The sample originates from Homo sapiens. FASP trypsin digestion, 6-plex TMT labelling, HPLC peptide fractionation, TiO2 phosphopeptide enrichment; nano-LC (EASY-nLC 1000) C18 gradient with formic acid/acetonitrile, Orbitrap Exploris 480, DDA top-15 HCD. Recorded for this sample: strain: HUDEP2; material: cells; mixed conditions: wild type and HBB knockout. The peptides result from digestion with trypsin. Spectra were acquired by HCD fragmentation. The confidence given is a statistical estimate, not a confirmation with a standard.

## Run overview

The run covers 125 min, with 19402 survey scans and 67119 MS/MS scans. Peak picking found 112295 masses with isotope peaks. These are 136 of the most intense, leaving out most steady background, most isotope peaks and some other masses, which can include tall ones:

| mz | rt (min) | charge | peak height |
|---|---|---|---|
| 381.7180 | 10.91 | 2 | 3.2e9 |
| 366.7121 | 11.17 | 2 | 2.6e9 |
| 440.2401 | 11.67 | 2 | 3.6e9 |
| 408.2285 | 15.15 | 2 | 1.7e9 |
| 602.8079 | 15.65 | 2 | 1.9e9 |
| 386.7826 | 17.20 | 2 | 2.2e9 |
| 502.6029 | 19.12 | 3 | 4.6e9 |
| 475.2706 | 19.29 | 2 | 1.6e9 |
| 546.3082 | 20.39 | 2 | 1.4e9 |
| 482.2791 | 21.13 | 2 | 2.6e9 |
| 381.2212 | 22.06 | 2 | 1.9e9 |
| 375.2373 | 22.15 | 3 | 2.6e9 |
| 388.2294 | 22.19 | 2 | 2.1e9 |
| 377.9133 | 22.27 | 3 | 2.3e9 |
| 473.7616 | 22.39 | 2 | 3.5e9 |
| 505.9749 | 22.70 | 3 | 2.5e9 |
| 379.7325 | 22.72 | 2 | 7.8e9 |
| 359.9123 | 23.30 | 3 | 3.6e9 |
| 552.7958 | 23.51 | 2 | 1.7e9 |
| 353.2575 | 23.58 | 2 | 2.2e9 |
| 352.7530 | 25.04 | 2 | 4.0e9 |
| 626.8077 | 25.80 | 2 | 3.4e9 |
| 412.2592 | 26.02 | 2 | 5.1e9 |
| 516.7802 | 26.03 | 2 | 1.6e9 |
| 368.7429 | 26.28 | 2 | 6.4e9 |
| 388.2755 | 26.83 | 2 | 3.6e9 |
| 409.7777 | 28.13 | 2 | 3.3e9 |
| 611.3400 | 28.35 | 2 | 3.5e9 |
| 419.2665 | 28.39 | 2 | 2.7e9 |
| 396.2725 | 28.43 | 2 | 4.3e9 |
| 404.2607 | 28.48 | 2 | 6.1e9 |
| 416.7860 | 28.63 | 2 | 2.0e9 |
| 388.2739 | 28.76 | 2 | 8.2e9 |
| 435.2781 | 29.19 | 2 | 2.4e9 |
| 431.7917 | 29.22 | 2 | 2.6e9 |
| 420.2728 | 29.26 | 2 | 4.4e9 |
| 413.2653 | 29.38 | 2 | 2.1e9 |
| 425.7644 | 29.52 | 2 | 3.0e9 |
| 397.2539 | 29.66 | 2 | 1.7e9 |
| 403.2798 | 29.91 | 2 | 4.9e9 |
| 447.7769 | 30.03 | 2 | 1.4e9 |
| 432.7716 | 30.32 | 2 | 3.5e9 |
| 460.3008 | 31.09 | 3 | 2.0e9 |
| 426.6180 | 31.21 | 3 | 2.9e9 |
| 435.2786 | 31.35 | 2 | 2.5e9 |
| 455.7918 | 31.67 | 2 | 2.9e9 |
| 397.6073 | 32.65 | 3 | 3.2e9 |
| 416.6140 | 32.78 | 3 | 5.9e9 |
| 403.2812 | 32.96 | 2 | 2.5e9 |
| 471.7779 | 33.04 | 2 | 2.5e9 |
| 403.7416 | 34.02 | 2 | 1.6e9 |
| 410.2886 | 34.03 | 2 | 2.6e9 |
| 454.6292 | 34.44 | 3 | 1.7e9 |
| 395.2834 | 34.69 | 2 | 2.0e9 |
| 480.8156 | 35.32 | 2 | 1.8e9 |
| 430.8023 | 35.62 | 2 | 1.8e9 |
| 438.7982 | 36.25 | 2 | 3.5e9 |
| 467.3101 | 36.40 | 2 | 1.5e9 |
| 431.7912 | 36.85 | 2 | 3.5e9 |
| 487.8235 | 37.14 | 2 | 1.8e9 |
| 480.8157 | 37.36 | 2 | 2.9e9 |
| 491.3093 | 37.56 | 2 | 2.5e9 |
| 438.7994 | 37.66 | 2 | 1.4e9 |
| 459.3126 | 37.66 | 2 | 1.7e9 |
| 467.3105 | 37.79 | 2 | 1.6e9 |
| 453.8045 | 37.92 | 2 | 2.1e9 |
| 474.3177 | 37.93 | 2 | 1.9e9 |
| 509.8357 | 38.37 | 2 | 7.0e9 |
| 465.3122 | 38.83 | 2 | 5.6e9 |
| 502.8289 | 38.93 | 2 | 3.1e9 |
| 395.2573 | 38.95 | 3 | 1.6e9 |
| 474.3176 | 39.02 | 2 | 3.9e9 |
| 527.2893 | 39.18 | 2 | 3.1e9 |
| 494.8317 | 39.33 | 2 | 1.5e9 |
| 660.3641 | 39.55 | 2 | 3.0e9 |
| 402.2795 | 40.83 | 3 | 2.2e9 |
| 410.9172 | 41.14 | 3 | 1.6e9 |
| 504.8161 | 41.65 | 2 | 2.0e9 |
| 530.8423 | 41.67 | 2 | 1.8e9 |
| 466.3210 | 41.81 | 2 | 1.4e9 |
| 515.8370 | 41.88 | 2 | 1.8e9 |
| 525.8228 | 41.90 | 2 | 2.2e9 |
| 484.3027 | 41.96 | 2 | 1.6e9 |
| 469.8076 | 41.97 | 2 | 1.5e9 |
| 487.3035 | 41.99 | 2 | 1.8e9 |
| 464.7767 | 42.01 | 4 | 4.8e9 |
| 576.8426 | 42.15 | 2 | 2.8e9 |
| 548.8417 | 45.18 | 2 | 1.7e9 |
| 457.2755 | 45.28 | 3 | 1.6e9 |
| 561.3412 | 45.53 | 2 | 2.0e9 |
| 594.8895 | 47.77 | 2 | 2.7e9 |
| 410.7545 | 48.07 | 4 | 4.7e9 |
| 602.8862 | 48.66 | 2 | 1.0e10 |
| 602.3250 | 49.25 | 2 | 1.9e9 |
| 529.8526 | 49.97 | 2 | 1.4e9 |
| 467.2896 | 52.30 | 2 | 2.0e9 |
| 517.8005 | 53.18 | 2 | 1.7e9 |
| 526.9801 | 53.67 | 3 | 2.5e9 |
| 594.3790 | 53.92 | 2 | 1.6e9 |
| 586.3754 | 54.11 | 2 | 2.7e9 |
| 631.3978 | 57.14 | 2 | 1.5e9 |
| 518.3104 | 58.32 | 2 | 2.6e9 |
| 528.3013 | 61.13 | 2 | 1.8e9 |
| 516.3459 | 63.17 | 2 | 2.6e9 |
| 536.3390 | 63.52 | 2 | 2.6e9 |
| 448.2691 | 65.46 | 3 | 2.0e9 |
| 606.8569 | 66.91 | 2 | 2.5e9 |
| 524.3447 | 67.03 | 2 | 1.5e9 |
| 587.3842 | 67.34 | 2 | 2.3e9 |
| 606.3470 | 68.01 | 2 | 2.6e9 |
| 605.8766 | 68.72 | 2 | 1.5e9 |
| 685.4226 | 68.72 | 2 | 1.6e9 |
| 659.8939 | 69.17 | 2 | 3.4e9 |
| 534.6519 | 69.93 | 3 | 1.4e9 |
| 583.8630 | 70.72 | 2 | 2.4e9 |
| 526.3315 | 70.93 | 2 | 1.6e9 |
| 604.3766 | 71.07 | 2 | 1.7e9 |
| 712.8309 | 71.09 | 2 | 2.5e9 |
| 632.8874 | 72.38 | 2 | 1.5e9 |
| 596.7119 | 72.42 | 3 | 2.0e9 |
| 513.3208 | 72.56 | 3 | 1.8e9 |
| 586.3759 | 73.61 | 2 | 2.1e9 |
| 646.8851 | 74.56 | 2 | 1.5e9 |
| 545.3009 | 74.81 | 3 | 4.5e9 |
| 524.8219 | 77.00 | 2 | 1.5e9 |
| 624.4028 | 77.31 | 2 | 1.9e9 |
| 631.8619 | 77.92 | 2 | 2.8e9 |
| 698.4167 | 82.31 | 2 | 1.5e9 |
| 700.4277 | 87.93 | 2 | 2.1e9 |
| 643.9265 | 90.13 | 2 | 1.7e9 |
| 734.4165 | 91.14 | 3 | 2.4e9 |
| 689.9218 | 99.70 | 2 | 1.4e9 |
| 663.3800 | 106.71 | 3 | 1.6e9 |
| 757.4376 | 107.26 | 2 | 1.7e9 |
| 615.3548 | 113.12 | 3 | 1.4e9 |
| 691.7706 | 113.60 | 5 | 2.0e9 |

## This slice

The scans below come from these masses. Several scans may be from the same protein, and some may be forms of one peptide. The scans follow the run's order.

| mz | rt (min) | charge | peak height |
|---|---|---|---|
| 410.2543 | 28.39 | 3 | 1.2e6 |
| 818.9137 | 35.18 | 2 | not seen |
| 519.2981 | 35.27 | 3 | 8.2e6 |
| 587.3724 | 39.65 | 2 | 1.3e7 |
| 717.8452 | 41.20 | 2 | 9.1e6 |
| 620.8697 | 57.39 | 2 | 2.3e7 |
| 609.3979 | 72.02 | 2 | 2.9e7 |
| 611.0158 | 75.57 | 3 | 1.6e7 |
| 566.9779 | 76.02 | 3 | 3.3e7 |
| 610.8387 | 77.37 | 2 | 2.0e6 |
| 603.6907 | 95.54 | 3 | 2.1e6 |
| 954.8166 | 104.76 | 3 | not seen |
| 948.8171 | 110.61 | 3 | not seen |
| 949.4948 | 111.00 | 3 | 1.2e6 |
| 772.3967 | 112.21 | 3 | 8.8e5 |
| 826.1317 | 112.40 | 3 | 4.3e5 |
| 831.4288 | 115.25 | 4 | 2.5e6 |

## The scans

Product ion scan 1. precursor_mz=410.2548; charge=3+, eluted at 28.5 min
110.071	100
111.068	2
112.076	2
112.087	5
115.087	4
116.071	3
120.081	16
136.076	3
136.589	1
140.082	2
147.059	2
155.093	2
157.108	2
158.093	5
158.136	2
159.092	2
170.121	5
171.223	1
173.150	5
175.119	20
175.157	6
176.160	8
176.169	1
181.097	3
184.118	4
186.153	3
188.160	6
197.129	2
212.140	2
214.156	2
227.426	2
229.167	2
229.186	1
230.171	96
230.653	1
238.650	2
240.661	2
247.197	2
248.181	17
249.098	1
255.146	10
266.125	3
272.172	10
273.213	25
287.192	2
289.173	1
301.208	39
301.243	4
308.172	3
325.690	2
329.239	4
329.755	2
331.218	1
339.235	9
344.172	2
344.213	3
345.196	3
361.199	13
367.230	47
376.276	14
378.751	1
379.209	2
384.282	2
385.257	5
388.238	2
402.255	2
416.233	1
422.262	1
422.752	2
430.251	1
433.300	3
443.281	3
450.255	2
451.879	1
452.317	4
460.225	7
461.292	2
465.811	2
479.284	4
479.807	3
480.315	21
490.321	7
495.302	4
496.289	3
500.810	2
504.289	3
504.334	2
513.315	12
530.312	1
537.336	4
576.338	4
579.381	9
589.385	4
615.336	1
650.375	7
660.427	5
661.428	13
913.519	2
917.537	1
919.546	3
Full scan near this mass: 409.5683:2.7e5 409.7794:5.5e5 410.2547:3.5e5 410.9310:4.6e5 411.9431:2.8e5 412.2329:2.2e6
Peak assignments:
175.119  y1 +R
272.172  y2 +P
136.589  y2++
385.257  y3 +I
513.315  y4 +Q
650.375  y5 +H
325.690  y5++
367.230  b1 +[TMT6plex]-H
184.118  b1++
480.315  b2 +L
240.661  b2++
579.381  b3 +V
422.752  b5++ +HQ
157.108  y1-H2O
158.093  y1-NH3
255.146  y2-NH3
495.302  y4-H2O
496.289  y4-NH3
339.235  a1
452.317  a2
379.209  int HQI
110.071  Imm-H
112.087  Imm-R-NH3
230.171  cleaved tag
Call: [TMT6plex]-HLVHQIPR
Estimated confidence: firm
Source protein: Midasin (MDN1, Q9NU22)

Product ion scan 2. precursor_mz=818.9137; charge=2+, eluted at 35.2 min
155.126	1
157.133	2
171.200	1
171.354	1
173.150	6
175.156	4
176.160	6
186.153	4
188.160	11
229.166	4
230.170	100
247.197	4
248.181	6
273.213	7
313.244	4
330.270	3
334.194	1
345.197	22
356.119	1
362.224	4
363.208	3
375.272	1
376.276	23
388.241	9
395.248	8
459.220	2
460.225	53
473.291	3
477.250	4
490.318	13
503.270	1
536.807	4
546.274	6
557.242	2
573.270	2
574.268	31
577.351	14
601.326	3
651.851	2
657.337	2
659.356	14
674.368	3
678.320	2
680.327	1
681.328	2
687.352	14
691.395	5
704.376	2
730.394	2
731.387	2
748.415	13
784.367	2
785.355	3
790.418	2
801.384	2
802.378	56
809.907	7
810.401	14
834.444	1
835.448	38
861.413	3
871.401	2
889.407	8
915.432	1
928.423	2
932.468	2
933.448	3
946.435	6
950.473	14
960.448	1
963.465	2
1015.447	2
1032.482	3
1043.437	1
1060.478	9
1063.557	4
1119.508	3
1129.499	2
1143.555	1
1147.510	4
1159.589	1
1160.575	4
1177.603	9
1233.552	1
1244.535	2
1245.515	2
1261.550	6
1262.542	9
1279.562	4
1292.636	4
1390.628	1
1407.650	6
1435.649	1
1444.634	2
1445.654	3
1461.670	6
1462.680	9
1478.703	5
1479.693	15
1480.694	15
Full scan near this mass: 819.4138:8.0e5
Peak assignments:
376.276  y1 +K[TMT6plex]
490.318  y2 +N
577.351  y3 +S
691.395  y4 +N
748.415  y5 +G
835.448  y6 +S
950.473  y7 +D
1063.557  y8 +L
1177.603  y9 +N
1292.636  y10 +D
345.197  b1 +[TMT6plex]-D
460.225  b2 +D
574.268  b3 +N
687.352  b4 +L
802.378  b5 +D
889.407  b6 +S
946.435  b7 +G
1060.478  b8 +N
1147.510  b9 +S
1261.550  b10 +N
473.291  y2-NH3
674.368  y4-NH3
731.387  y5-NH3
932.468  y7-H2O
933.448  y7-NH3
1159.589  y9-H2O
1160.575  y9-NH3
557.242  b3-NH3
784.367  b5-H2O
785.355  b5-NH3
871.401  b6-H2O
928.423  b7-H2O
1129.499  b9-H2O
1244.535  b10-NH3
546.274  a3
659.356  a4
861.413  a6
1032.482  a8
1119.508  a9
1233.552  a10
809.907  precursor-H2O++
810.401  precursor-NH3++
230.170  cleaved tag
Call: [TMT6plex]-DDNLDSGNSNK[TMT6plex]
Estimated confidence: firm
Source protein: Midasin (MDN1, Q9NU22)

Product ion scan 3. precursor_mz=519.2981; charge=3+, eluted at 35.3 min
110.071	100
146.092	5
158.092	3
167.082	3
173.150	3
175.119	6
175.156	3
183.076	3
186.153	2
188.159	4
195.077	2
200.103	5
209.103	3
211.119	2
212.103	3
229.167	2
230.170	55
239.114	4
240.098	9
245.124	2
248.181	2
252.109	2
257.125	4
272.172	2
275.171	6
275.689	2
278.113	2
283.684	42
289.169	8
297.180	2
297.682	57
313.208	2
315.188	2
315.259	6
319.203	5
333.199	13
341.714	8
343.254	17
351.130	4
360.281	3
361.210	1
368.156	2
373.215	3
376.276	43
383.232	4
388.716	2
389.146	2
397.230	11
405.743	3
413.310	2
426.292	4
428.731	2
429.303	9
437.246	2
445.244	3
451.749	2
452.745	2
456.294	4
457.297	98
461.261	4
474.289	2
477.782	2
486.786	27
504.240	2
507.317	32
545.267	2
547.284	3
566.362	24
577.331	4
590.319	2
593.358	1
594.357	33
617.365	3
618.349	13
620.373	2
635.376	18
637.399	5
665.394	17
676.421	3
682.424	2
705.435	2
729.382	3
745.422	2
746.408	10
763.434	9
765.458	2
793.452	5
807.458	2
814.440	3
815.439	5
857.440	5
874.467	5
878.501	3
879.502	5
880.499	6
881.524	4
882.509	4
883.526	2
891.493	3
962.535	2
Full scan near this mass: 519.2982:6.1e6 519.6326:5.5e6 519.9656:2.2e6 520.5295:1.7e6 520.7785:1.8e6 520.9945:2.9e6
Peak assignments:
376.276  y1 +K[TMT6plex]
507.317  y2 +M
635.376  y3 +Q
763.434  y4 +Q
891.493  y5 +Q
962.535  y6 +A
343.254  b1 +[TMT6plex]-L
457.297  b2 +N
594.357  b3 +H
297.682  b3++
665.394  b4 +A
333.199  b4++
793.452  b5 +Q
397.230  b5++
461.261  b6++ +Q
617.365  y3-H2O
618.349  y3-NH3
745.422  y4-H2O
746.408  y4-NH3
874.467  y5-NH3
577.331  b3-NH3
289.169  b3-NH3++
388.716  b5-NH3++
452.745  b6-NH3++
315.259  a1
429.303  a2
566.362  a3
637.399  a4
765.458  a5
200.103  int AQ
209.103  int HA
252.109  int NH
257.125  int QQ
110.071  Imm-H
230.170  cleaved tag
Call: [TMT6plex]-LNHAQQQMK[TMT6plex]
Estimated confidence: firm
Source protein: Midasin (MDN1, Q9NU22)

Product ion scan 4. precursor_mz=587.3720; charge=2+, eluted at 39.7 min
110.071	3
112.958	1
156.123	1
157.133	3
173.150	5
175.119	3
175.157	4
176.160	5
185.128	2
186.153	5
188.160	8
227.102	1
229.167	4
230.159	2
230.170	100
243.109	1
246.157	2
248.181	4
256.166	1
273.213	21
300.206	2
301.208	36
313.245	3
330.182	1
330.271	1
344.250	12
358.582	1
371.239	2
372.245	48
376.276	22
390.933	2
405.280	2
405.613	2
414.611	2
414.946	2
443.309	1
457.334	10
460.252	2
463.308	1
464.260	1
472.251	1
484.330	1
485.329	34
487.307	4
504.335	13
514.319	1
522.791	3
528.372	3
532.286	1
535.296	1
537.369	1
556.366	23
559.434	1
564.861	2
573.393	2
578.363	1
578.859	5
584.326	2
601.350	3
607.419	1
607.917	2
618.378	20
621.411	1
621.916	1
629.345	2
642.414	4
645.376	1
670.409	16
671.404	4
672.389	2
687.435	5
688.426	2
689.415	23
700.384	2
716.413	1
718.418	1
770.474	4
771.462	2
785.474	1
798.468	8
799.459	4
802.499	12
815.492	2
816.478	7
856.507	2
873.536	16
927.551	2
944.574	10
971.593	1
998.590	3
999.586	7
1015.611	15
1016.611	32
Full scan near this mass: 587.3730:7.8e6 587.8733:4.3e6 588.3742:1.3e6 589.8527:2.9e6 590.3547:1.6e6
Peak assignments:
376.276  y1 +K[TMT6plex]
504.335  y2 +Q
618.378  y3 +N
689.415  y4 +A
802.499  y5 +L
873.536  y6 +A
301.208  b1 +[TMT6plex]-A
372.245  b2 +A
485.329  b3 +L
556.366  b4 +A
670.409  b5 +N
798.468  b6 +Q
487.307  y2-NH3
601.350  y3-NH3
671.404  y4-H2O
672.389  y4-NH3
785.474  y5-NH3
856.507  y6-NH3
273.213  a1
344.250  a2
457.334  a3
528.372  a4
642.414  a5
770.474  a6
578.363  precursor-H2O++
578.859  precursor-NH3++
157.133  int AL-CO
185.128  int AL
243.109  int NQ
256.166  int ALA
230.170  cleaved tag
Call: [TMT6plex]-AALANQK[TMT6plex]
Estimated confidence: firm
Source protein: Midasin (MDN1, Q9NU22)

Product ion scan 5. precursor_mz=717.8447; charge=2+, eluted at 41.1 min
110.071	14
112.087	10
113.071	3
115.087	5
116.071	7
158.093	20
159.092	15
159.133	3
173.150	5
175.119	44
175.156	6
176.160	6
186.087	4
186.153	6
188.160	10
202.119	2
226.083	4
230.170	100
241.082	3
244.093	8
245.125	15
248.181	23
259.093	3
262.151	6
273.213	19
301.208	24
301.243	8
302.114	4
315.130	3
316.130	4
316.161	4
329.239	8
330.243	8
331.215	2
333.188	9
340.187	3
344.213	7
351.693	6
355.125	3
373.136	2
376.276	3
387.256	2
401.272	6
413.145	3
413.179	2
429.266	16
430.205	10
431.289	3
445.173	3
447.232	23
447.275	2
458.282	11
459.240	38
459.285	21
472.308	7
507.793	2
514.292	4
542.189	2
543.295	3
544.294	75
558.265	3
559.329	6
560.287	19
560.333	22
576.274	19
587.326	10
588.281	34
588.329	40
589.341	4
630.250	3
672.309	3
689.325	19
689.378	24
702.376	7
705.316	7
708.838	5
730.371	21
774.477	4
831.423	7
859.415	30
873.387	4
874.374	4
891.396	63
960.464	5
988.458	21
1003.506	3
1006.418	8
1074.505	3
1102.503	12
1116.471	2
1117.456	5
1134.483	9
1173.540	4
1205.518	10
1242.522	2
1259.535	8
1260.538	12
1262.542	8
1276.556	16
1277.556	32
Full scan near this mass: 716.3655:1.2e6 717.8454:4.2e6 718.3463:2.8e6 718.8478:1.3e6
Peak assignments:
175.119  y1 +R
262.151  y2 +S
333.188  y3 +A
447.232  y4 +N
576.274  y5 +E
705.316  y6 +E
891.396  y7 +W
1006.418  y8 +D
1134.483  y9 +Q
301.208  b1 +[TMT6plex]-A
429.266  b2 +Q
544.294  b3 +D
730.371  b4 +W
859.415  b5 +E
988.458  b6 +E
1102.503  b7 +N
1173.540  b8 +A
158.093  y1-NH3
245.125  y2-NH3
316.161  y3-NH3
430.205  y4-NH3
558.265  y5-H2O
873.387  y7-H2O
874.374  y7-NH3
1116.471  y9-H2O
1117.456  y9-NH3
273.213  a1
401.272  a2
702.376  a4
831.423  a5
960.464  a6
1074.505  a7
708.838  precursor-H2O++
186.087  int NA
241.082  int EE-H2O
244.093  int QD
259.093  int EE
302.114  int DW
315.130  int ENA
316.130  int WE
355.125  int EEN-H2O
373.136  int EEN
445.173  int WEE
112.087  Imm-R-NH3
159.092  Imm-W
230.170  cleaved tag
Call: [TMT6plex]-AQDWEENASR
Estimated confidence: firm
Source protein: Midasin (MDN1, Q9NU22)

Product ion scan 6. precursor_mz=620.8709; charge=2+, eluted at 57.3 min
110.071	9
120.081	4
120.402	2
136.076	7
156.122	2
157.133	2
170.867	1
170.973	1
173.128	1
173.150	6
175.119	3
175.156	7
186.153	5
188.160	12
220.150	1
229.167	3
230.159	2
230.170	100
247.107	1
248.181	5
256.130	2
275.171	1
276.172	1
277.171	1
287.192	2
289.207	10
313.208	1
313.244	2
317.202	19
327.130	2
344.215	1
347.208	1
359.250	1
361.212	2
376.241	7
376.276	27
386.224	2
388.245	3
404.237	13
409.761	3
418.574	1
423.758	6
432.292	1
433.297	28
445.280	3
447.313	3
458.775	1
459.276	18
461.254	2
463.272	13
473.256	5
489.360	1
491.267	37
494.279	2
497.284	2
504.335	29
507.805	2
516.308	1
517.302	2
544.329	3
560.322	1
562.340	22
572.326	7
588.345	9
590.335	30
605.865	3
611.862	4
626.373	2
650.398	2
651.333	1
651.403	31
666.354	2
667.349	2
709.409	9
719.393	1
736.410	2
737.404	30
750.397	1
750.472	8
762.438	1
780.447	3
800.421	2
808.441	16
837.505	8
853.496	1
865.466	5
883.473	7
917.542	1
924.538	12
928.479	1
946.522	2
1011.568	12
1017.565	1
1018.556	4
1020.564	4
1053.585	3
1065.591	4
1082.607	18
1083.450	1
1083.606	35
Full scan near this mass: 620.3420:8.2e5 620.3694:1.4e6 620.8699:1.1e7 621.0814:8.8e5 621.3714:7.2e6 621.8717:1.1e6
Peak assignments:
376.276  y1 +K[TMT6plex]
433.297  y2 +G
504.335  y3 +A
651.403  y4 +F
750.472  y5 +V
837.505  y6 +S
924.538  y7 +S
317.202  b1 +[TMT6plex]-S
404.237  b2 +S
491.267  b3 +S
590.335  b4 +V
737.404  b5 +F
808.441  b6 +A
865.466  b7 +G
359.250  y1-NH3
386.224  b2-H2O
473.256  b3-H2O
572.326  b4-H2O
719.393  b5-H2O
289.207  a1
376.241  a2
463.272  a3
562.340  a4
709.409  a5
780.447  a6
611.862  precursor-H2O++
120.081  Imm-F
230.170  cleaved tag
Call: [TMT6plex]-SSSVFAGK[TMT6plex]
Estimated confidence: firm
Source protein: Midasin (MDN1, Q9NU22)

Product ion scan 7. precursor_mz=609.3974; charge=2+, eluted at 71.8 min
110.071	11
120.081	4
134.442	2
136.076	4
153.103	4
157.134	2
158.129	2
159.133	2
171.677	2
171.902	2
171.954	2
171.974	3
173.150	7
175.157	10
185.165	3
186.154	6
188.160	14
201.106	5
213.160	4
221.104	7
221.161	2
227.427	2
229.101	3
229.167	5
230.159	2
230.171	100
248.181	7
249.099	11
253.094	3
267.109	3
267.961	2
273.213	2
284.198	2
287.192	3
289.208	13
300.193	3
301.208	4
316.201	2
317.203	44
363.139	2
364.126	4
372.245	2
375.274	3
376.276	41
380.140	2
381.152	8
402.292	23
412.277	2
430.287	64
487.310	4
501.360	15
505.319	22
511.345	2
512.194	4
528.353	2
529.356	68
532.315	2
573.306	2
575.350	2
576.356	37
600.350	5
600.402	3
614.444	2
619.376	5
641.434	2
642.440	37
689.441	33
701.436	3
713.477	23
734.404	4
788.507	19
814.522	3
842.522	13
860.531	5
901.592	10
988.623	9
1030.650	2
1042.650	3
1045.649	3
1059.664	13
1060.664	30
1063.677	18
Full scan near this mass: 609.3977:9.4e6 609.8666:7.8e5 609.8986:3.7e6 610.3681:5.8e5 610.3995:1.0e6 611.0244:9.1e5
Peak assignments:
376.276  y1 +K[TMT6plex]
505.319  y2 +E
576.356  y3 +A
689.441  y4 +L
788.507  y5 +V
901.592  y6 +L
317.203  b1 +[TMT6plex]-S
430.287  b2 +L
529.356  b3 +V
642.440  b4 +L
713.477  b5 +A
842.522  b6 +E
487.310  y2-H2O
412.277  b2-H2O
511.345  b3-H2O
289.208  a1
402.292  a2
501.360  a3
614.444  a4
814.522  a6
185.165  int LV-CO
213.160  int LV
284.198  int VLA
230.171  cleaved tag
Call: [TMT6plex]-SLVLAEK[TMT6plex]
Estimated confidence: firm
Source protein: Midasin (MDN1, Q9NU22)

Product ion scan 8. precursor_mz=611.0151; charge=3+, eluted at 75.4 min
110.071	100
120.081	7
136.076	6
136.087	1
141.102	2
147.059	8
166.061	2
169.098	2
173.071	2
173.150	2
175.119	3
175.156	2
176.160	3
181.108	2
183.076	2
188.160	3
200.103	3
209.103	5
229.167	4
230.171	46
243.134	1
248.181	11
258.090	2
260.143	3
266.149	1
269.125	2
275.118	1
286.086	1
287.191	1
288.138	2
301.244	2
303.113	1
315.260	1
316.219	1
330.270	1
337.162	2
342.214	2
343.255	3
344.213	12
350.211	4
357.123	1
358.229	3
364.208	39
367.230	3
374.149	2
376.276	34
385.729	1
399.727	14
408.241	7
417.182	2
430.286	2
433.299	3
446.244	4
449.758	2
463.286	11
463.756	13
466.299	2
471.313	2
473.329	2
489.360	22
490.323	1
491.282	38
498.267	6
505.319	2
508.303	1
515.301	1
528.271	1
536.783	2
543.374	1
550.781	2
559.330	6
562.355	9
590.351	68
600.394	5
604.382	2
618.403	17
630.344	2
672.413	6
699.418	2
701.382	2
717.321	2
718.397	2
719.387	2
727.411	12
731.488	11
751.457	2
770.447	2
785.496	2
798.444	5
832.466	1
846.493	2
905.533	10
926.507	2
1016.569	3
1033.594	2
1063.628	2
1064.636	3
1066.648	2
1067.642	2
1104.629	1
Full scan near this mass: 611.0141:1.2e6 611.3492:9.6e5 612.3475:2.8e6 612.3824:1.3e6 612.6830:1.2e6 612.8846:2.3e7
Peak assignments:
376.276  y1 +K[+229.1629]
489.360  y2 +L
618.403  y3 +E
731.488  y4 +L
905.533  y5 +C[+71.0371]
1033.594  y6 +Q
1104.629  y7 +A
344.213  b1 +[+229.1629]-N
491.282  b2 +F
590.351  b3 +V
727.411  b4 +H
364.208  b4++
798.444  b5 +A
399.727  b5++
926.507  b6 +Q
463.756  b6++
550.781  b7++ +C[+71.0371]
600.394  y3-H2O
1016.569  y6-NH3
719.387  b10-H2O++
316.219  a1
463.286  a2
562.355  a3
699.418  a4
770.447  a5
181.108  int HA-CO
200.103  int AQ
209.103  int HA
243.134  int LE
260.143  int C[+71.0371]L-CO
275.118  int QC[+71.0371]-CO
288.138  int C[+71.0371]L
303.113  int QC[+71.0371]
337.162  int HAQ
374.149  int AQC[+71.0371]
417.182  int C[+71.0371]LE
110.071  Imm-H
120.081  Imm-F
230.171  cleaved tag
Call: [+229.1629]-NFVHAQC[+71.0371]LELK[+229.1629]
Estimated confidence: good
Source protein: Midasin (MDN1, Q9NU22)

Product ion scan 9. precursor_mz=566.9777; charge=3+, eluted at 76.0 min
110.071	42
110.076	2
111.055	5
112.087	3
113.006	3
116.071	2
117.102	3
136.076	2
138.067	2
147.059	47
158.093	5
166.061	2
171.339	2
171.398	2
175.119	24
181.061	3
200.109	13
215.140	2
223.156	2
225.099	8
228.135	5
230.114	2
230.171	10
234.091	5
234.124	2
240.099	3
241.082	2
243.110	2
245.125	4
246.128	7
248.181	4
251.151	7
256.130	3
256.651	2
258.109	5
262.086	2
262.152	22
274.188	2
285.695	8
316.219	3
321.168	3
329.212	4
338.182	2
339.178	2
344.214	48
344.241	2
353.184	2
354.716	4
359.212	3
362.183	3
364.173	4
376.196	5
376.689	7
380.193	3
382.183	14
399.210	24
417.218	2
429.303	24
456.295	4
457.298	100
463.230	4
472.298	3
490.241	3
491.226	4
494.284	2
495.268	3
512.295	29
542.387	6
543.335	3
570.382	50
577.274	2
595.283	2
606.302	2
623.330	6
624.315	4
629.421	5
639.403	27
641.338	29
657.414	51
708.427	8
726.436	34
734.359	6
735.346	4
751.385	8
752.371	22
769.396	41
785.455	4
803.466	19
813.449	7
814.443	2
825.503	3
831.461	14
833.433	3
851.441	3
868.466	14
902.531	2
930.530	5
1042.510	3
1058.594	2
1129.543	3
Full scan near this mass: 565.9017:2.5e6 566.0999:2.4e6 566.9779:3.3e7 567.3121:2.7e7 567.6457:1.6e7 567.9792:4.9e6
Peak assignments:
175.119  y1 +R
262.152  y2 +S
399.210  y3 +H
200.109  y3++
512.295  y4 +I
256.651  y4++
641.338  y5 +E
321.168  y5++
769.396  y6 +Q
868.466  y7 +V
1042.510  y8 +C[+71.0371]
1129.543  y9 +S
344.214  b1 +[+229.1629]-N
457.298  b2 +L
570.382  b3 +L
657.414  b4 +S
831.461  b5 +C[+71.0371]
930.530  b6 +V
1058.594  b7 +Q
158.093  y1-NH3
245.125  y2-NH3
382.183  y3-NH3
494.284  y4-H2O
495.268  y4-NH3
623.330  y5-H2O
624.315  y5-NH3
751.385  y6-H2O
752.371  y6-NH3
376.196  y6-H2O++
376.689  y6-NH3++
851.441  y7-NH3
639.403  b4-H2O
813.449  b5-H2O
316.219  a1
429.303  a2
542.387  a3
629.421  a4
803.466  a5
902.531  a6
223.156  int IH-CO
225.099  int HS
228.135  int VQ
230.114  int QE-CO
234.091  int SC[+71.0371]-CO
240.099  int QE-H2O
251.151  int IH
258.109  int QE
262.086  int SC[+71.0371]
338.182  int IHS
362.183  int EIH-H2O
380.193  int EIH
110.071  Imm-H
112.087  Imm-R-NH3
230.171  cleaved tag
Call: [+229.1629]-NLLSC[+71.0371]VQEIHSR
Estimated confidence: good
Source protein: Midasin (MDN1, Q9NU22)

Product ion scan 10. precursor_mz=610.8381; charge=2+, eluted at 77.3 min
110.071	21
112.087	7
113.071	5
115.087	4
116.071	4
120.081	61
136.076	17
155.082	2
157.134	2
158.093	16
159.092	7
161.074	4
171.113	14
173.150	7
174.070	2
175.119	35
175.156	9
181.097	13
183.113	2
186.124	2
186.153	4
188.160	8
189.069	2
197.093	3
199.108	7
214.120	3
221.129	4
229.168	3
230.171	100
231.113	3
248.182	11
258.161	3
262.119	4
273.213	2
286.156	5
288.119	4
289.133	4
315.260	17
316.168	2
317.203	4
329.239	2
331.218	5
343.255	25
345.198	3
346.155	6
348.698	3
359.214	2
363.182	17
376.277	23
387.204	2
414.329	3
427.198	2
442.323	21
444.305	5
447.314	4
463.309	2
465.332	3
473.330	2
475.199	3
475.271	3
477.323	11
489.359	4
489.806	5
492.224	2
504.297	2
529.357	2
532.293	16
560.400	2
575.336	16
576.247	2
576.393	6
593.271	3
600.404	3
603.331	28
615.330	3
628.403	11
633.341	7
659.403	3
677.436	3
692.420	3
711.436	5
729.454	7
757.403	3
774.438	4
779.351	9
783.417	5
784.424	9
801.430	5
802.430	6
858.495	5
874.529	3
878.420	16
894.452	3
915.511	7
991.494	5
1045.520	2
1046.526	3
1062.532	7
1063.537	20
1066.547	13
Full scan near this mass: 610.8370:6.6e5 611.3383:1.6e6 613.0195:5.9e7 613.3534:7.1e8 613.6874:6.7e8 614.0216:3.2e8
Peak assignments:
175.119  y1 +R
363.182  y3 +GM
492.224  y4 +E
593.271  y5 +T
779.351  y6 +W
878.420  y7 +V
343.255  b1 +[TMT6plex]-I
442.323  b2 +V
628.403  b3 +W
729.454  b4 +T
858.495  b5 +E
915.511  b6 +G
158.093  y1-NH3
289.133  y2-NH3
346.155  y3-NH3
475.199  y4-NH3
576.247  y5-NH3
711.436  b4-H2O
315.260  a1
414.329  a2
600.404  a3
288.119  int TEG
387.204  int VWT
112.087  Imm-R-NH3
159.092  Imm-W
230.171  cleaved tag
Call: [TMT6plex]-IVWTEGMR
Estimated confidence: firm
Source protein: Midasin (MDN1, Q9NU22)

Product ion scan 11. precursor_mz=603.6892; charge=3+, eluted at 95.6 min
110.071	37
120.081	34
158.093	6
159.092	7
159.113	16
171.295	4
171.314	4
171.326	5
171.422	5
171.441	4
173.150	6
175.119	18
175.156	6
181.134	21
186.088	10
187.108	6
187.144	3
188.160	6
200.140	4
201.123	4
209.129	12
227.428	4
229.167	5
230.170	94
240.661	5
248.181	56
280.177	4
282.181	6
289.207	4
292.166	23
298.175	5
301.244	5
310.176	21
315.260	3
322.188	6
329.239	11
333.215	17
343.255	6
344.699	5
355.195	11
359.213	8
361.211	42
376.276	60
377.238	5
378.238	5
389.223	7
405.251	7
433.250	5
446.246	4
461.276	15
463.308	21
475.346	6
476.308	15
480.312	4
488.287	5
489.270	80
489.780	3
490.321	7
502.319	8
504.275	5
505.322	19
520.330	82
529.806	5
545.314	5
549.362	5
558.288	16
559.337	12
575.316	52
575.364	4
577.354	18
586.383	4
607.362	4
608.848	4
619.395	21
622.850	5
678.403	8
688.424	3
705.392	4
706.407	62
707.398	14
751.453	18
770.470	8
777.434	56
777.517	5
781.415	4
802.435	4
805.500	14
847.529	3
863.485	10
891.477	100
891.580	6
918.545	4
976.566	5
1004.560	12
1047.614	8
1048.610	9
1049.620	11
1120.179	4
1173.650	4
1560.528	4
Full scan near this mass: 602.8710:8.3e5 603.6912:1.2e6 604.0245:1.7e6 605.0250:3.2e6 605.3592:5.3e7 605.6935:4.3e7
Peak assignments:
376.276  y1 +K[TMT6plex]
463.308  y2 +S
520.330  y3 +G
619.395  y4 +V
805.500  y6 +VS
329.239  b1 +[TMT6plex]-V
476.308  b2 +F
577.354  b3 +T
777.434  b5 +EA
891.477  b6 +N
1004.560  b7 +L
502.319  y3-H2O
688.424  y5-H2O
301.244  a1
549.362  a3
863.485  a6
976.566  a7
120.081  Imm-F
230.170  cleaved tag
Call: [TMT6plex]-VFTEANLVSVGSK[TMT6plex]
Estimated confidence: firm
Source protein: Midasin (MDN1, Q9NU22)

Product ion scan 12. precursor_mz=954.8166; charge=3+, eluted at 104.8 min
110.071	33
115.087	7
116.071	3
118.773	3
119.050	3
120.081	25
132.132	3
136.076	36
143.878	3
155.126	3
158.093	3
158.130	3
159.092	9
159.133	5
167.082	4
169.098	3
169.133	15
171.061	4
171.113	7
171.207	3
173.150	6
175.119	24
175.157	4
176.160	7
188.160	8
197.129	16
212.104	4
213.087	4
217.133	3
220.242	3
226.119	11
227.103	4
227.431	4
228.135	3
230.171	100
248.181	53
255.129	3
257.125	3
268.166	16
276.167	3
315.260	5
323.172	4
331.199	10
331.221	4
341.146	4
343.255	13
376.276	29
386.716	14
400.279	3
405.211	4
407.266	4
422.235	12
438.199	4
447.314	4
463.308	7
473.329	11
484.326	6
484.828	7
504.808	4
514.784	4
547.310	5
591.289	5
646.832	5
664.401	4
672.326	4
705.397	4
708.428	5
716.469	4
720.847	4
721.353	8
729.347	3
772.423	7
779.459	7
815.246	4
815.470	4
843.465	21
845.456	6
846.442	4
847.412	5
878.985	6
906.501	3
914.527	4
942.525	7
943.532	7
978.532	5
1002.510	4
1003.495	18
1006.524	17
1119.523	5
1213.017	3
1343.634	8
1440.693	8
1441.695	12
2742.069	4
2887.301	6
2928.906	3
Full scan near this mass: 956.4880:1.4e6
Peak assignments:
175.119  y1 +R
405.211  y3 +TE
591.289  y4 +W
847.412  y6 +QQ
1003.495  y8 +GV
1343.634  y11 +PQD
672.326  y11++
1440.693  y12 +P
720.847  y12++
343.255  b1 +[TMT6plex]-L
547.310  b3 +M[Oxidation]G
772.423  b5 +PQ
843.465  b6 +A
1006.524  b7 +Y
158.093  y1-NH3
708.428  b5-CH4SO
779.459  b6-CH4SO
942.525  b7-CH4SO
315.260  a1
815.470  a6
978.532  a7
268.166  int PVA
323.172  int PPQ
341.146  int PQD
438.199  int PPQD
120.081  Imm-F
136.076  Imm-Y
159.092  Imm-W
230.171  cleaved tag
721.353  y12++ iso1
943.532  b7-CH4SO iso1
1441.695  y12 iso1
Call: [TMT6plex]-LM[Oxidation]GPQAYPVAFPPQDGVQQWTER selected as M+2
Estimated confidence: firm
Source protein: Midasin (MDN1, Q9NU22)

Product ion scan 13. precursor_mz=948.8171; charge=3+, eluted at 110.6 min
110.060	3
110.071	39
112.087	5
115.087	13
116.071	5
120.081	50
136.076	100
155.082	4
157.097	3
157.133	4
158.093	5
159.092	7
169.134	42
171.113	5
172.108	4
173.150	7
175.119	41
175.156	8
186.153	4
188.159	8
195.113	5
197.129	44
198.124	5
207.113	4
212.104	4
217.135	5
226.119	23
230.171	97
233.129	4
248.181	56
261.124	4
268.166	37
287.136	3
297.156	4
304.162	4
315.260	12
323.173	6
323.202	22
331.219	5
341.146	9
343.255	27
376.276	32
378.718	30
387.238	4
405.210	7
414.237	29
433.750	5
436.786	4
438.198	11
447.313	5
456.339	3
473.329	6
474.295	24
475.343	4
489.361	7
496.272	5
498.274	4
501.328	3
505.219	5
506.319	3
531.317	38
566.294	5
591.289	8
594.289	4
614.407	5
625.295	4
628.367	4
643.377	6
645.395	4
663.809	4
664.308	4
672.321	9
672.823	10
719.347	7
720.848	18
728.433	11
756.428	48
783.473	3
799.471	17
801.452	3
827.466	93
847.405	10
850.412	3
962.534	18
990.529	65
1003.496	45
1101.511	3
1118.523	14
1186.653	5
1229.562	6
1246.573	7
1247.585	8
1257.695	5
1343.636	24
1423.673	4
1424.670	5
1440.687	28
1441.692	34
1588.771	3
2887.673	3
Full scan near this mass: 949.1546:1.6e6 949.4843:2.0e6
Peak assignments:
175.119  y1 +R
304.162  y2 +E
405.210  y3 +T
591.289  y4 +W
719.347  y5 +Q
847.405  y6 +Q
1003.496  y8 +GV
1118.523  y9 +D
1246.573  y10 +Q
1343.636  y11 +P
672.321  y11++
1440.687  y12 +P
720.848  y12++
343.255  b1 +[TMT6plex]-L
474.295  b2 +M
531.317  b3 +G
628.367  b4 +P
756.428  b5 +Q
827.466  b6 +A
990.529  b7 +Y
1186.653  b9 +PV
1257.695  b10 +A
158.093  y1-NH3
287.136  y2-NH3
1229.562  y10-NH3
663.809  y11-NH3++
1423.673  y12-NH3
315.260  a1
728.433  a5
799.471  a6
962.534  a7
155.082  int GP
157.097  int GV
169.134  int PV-CO
171.113  int VA
195.113  int PP
197.129  int PV
198.124  int PQ-CO
226.119  int PQ
233.129  int YP-CO
261.124  int YP
268.166  int PVA
297.156  int PQA
323.173  int PPQ
341.146  int PQD
438.198  int PPQD
594.289  int PPQDGV
625.295  int PQDGVQ
112.087  Imm-R-NH3
120.081  Imm-F
136.076  Imm-Y
159.092  Imm-W
230.171  cleaved tag
664.308  y11-NH3++ iso1
672.823  y11++ iso1
1247.585  y10 iso1
1424.670  y12-NH3 iso1
1441.692  y12 iso1
Call: [TMT6plex]-LMGPQAYPVAFPPQDGVQQWTER
Estimated confidence: firm
Source protein: Midasin (MDN1, Q9NU22)

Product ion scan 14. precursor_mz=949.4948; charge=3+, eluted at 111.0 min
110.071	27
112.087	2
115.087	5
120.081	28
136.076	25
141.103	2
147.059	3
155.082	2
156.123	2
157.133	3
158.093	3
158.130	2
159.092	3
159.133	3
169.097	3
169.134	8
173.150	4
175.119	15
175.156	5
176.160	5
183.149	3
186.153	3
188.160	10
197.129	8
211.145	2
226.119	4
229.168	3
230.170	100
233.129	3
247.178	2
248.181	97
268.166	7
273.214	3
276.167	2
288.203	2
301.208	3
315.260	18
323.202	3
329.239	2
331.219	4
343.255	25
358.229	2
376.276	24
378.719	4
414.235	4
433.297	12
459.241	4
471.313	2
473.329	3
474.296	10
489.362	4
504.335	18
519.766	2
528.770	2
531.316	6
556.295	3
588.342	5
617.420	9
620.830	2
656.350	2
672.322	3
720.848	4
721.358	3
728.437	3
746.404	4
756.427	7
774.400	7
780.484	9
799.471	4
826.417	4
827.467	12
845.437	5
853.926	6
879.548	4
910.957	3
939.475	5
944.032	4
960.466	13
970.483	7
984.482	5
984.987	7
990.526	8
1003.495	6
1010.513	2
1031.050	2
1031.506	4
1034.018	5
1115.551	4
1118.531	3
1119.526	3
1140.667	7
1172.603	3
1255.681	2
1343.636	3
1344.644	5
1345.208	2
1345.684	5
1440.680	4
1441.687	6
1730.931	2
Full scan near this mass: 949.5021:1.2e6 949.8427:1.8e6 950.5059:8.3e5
Peak assignments:
175.119  y1 +R
1003.495  y8
1118.531  y9 +D
1343.636  y11 +PQ
672.322  y11++
1440.680  y12 +P
720.848  y12++
343.255  b1 +[TMT6plex]-L
474.296  b2 +M
531.316  b3 +G
756.427  b5 +PQ
827.467  b6 +A
990.526  b7 +Y
158.093  y1-NH3
315.260  a1
728.437  a5
799.471  a6
268.166  int PVA
112.087  Imm-R-NH3
120.081  Imm-F
136.076  Imm-Y
159.092  Imm-W
230.170  cleaved tag
1119.526  y9 iso1
1344.644  y11 iso1
1441.687  y12 iso1
Call: [TMT6plex]-LMGPQAYPVAFPPQDGVQQWTER selected as M+2
Estimated confidence: good
Source protein: Midasin (MDN1, Q9NU22)

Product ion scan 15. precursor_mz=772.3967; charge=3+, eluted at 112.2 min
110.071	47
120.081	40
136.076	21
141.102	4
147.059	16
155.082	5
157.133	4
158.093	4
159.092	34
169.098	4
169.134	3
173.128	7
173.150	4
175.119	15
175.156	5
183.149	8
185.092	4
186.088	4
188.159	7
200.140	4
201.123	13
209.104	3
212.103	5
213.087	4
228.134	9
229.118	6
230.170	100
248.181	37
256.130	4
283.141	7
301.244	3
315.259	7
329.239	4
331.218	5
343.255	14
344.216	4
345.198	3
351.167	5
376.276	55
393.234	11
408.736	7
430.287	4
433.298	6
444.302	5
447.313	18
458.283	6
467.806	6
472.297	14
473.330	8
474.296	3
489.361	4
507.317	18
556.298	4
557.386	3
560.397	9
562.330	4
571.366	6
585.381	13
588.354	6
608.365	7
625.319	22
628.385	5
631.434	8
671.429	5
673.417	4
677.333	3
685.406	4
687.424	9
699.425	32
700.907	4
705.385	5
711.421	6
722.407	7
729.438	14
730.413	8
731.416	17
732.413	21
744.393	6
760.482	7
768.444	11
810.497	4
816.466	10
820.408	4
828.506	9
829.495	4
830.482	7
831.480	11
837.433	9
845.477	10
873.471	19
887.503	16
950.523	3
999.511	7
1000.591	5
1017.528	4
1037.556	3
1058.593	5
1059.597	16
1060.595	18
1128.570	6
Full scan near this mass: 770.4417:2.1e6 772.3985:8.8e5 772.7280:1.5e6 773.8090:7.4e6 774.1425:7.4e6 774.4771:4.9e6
Peak assignments:
376.276  y1 +K[+229.1629]
507.317  y2 +M
608.365  y3 +T
722.407  y4 +N
837.433  y5 +D
950.523  y6 +L
1037.556  y7 +S
343.255  b1 +[+229.1629]-L
472.297  b2 +E
585.381  b3 +L
699.425  b4 +N
873.471  b5 +C[+71.0371]
705.385  y4-NH3
820.408  y5-NH3
1128.570  b7-H2O
315.259  a1
444.302  a2
557.386  a3
671.429  a4
845.477  a5
159.092  Imm-W
230.170  cleaved tag
Call: [+229.1629]-LELNC[+71.0371]WSMSLDNTMK[+229.1629] selected as M+1
Estimated confidence: good
Source protein: Midasin (MDN1, Q9NU22)

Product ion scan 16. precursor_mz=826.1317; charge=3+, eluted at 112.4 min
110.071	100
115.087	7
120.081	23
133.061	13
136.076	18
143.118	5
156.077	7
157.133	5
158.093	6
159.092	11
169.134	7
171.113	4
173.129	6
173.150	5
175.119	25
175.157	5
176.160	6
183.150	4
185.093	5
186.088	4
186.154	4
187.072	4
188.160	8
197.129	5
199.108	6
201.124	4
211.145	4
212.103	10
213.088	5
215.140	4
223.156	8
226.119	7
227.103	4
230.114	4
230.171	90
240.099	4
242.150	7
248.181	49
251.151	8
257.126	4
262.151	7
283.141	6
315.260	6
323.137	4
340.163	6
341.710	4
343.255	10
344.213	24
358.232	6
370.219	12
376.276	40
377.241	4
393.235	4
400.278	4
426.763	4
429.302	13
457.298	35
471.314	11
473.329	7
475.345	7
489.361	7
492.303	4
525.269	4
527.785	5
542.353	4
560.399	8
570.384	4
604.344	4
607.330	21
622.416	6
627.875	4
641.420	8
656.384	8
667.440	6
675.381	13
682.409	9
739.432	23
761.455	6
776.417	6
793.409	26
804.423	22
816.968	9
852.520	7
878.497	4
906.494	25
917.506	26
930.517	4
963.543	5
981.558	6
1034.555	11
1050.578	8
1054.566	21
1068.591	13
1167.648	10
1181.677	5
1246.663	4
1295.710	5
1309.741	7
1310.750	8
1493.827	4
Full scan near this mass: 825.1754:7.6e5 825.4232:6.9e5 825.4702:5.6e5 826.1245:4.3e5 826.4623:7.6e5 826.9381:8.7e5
Peak assignments:
175.119  y1 +R
604.344  y6
675.381  y7 +A
804.423  y8 +E
917.506  y9 +L
1054.566  y10 +H
527.785  y10++
1167.648  y11 +I
1295.710  y12 +Q
344.213  b1 +[TMT6plex]-N
457.298  b2 +I
682.409  b4 +PQ
739.432  b5 +G
852.520  b6 +L
981.558  b7 +E
1068.591  b8 +S
1181.677  b9 +I
1309.741  b10 +Q
158.093  y1-NH3
963.543  b7-H2O
1050.578  b8-H2O
429.302  a2
212.103  int ASA-H2O
230.114  int ASA
283.141  int PQG
525.269  int PQGLE
110.071  Imm-H
230.171  cleaved tag
1310.750  b10 iso1
Call: [TMT6plex]-NIPQGLESIQIHLEASAASLR
Estimated confidence: firm
Source protein: Midasin (MDN1, Q9NU22)

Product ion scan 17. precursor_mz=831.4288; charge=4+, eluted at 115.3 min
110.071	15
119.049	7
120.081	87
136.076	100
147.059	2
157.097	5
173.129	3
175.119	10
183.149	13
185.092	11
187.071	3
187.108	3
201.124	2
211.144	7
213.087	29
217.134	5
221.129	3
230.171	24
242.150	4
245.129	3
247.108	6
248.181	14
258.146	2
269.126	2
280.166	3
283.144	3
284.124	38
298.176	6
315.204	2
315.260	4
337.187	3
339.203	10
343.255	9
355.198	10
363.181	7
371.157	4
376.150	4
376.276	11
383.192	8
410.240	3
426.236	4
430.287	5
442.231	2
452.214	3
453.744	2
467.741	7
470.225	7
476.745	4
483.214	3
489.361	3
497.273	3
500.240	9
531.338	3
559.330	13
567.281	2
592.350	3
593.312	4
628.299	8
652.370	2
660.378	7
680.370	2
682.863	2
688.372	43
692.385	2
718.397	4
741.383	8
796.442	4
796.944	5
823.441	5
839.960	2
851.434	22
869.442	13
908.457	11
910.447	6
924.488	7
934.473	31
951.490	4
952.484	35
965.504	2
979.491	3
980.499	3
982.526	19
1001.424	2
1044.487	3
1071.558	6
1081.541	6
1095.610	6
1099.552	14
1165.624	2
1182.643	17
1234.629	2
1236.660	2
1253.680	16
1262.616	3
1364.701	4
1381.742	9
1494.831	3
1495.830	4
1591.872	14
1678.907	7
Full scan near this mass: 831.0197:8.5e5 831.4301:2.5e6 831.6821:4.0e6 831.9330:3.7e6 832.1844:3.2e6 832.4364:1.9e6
Peak assignments:
175.119  y1 +R
363.181  y3 +GM
500.240  y4 +H
628.299  y5 +Q
741.383  y6 +L
869.442  y7 +Q
982.526  y8 +L
1095.610  y9 +I
1182.643  y10 +S
1253.680  y11 +A
1381.742  y12 +Q
1494.831  y13 +L
1591.872  y14 +P
796.442  y14++
1678.907  y15 +S
839.960  y15++
343.255  b1 +[TMT6plex]-L
430.287  b2 +S
559.330  b3 +E
688.372  b4 +E
851.434  b5 +Y
952.484  b6 +T
1099.552  b7 +F
1262.616  b8 +Y
483.214  y4-NH3
965.504  y8-NH3
1165.624  y10-NH3
1364.701  y12-NH3
682.863  y12-NH3++
934.473  b6-H2O
1081.541  b7-H2O
315.260  a1
531.338  a3
660.378  a4
823.441  a5
924.488  a6
1071.558  a7
1234.629  a8
157.097  int SP-CO
173.129  int SI-CO
183.149  int PL-CO
185.092  int SP
187.071  int DA
187.108  int VS
201.124  int SI
211.144  int PL
213.087  int PD
242.150  int LQ
258.146  int AVS
280.166  int SPL-H2O
284.124  int PDA
298.176  int SPL
339.203  int PLQ
355.198  int AVSP
376.150  int YPD
383.192  int PDAV
410.240  int PLQA
426.236  int SPLQ
470.225  int PDAVS
497.273  int PLQAS
567.281  int PDAVSP
110.071  Imm-H
120.081  Imm-F
136.076  Imm-Y
230.171  cleaved tag
796.944  y14++ iso1
1495.830  y13 iso1
Call: [TMT6plex]-LSEEYTFYPDAVSPLQASILQLQHGMR
Estimated confidence: firm
Source protein: Midasin (MDN1, Q9NU22)

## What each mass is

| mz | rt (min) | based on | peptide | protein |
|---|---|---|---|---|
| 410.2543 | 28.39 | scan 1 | [TMT6plex]-HLVHQIPR | MDN1 |
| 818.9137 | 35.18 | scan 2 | [TMT6plex]-DDNLDSGNSNK[TMT6plex] | MDN1 |
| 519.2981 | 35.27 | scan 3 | [TMT6plex]-LNHAQQQMK[TMT6plex] | MDN1 |
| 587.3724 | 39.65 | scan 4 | [TMT6plex]-AALANQK[TMT6plex] | MDN1 |
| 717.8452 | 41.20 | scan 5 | [TMT6plex]-AQDWEENASR | MDN1 |
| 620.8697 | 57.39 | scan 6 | [TMT6plex]-SSSVFAGK[TMT6plex] | MDN1 |
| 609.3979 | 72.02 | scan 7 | [TMT6plex]-SLVLAEK[TMT6plex] | MDN1 |
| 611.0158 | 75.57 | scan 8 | [+229.1629]-NFVHAQC[+71.0371]LELK[+229.1629] | MDN1 |
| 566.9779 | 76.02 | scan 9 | [+229.1629]-NLLSC[+71.0371]VQEIHSR | MDN1 |
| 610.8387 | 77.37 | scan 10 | [TMT6plex]-IVWTEGMR | MDN1 |
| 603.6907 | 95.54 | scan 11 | [TMT6plex]-VFTEANLVSVGSK[TMT6plex] | MDN1 |
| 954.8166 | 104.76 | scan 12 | [TMT6plex]-LM[Oxidation]GPQAYPVAFPPQDGVQQWTER selected as M+2 | MDN1 |
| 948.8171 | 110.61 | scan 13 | [TMT6plex]-LMGPQAYPVAFPPQDGVQQWTER | MDN1 |
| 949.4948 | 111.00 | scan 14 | [TMT6plex]-LMGPQAYPVAFPPQDGVQQWTER selected as M+2 | MDN1 |
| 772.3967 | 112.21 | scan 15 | [+229.1629]-LELNC[+71.0371]WSMSLDNTMK[+229.1629] selected as M+1 | MDN1 |
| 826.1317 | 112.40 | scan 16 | [TMT6plex]-NIPQGLESIQIHLEASAASLR | MDN1 |
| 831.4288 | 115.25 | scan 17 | [TMT6plex]-LSEEYTFYPDAVSPLQASILQLQHGMR | MDN1 |

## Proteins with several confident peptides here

- Scans 1, 2, 3, 4, 5, 6, 7, 8, 9, 10, 11, 12, 13, 14, 15, 16 and 17: 15 peptides of Midasin (MDN1, Q9NU22). These scans cover residues 800-808, 1259-1266, 1363-1370, 1404-1410, 1490-1496, 2545-2565, 2644-2656, 2754-2761, 2884-2894, 3386-3412, 3784-3793, 3814-3828, 4255-4289 and 4813-4823 of its 5596 residues.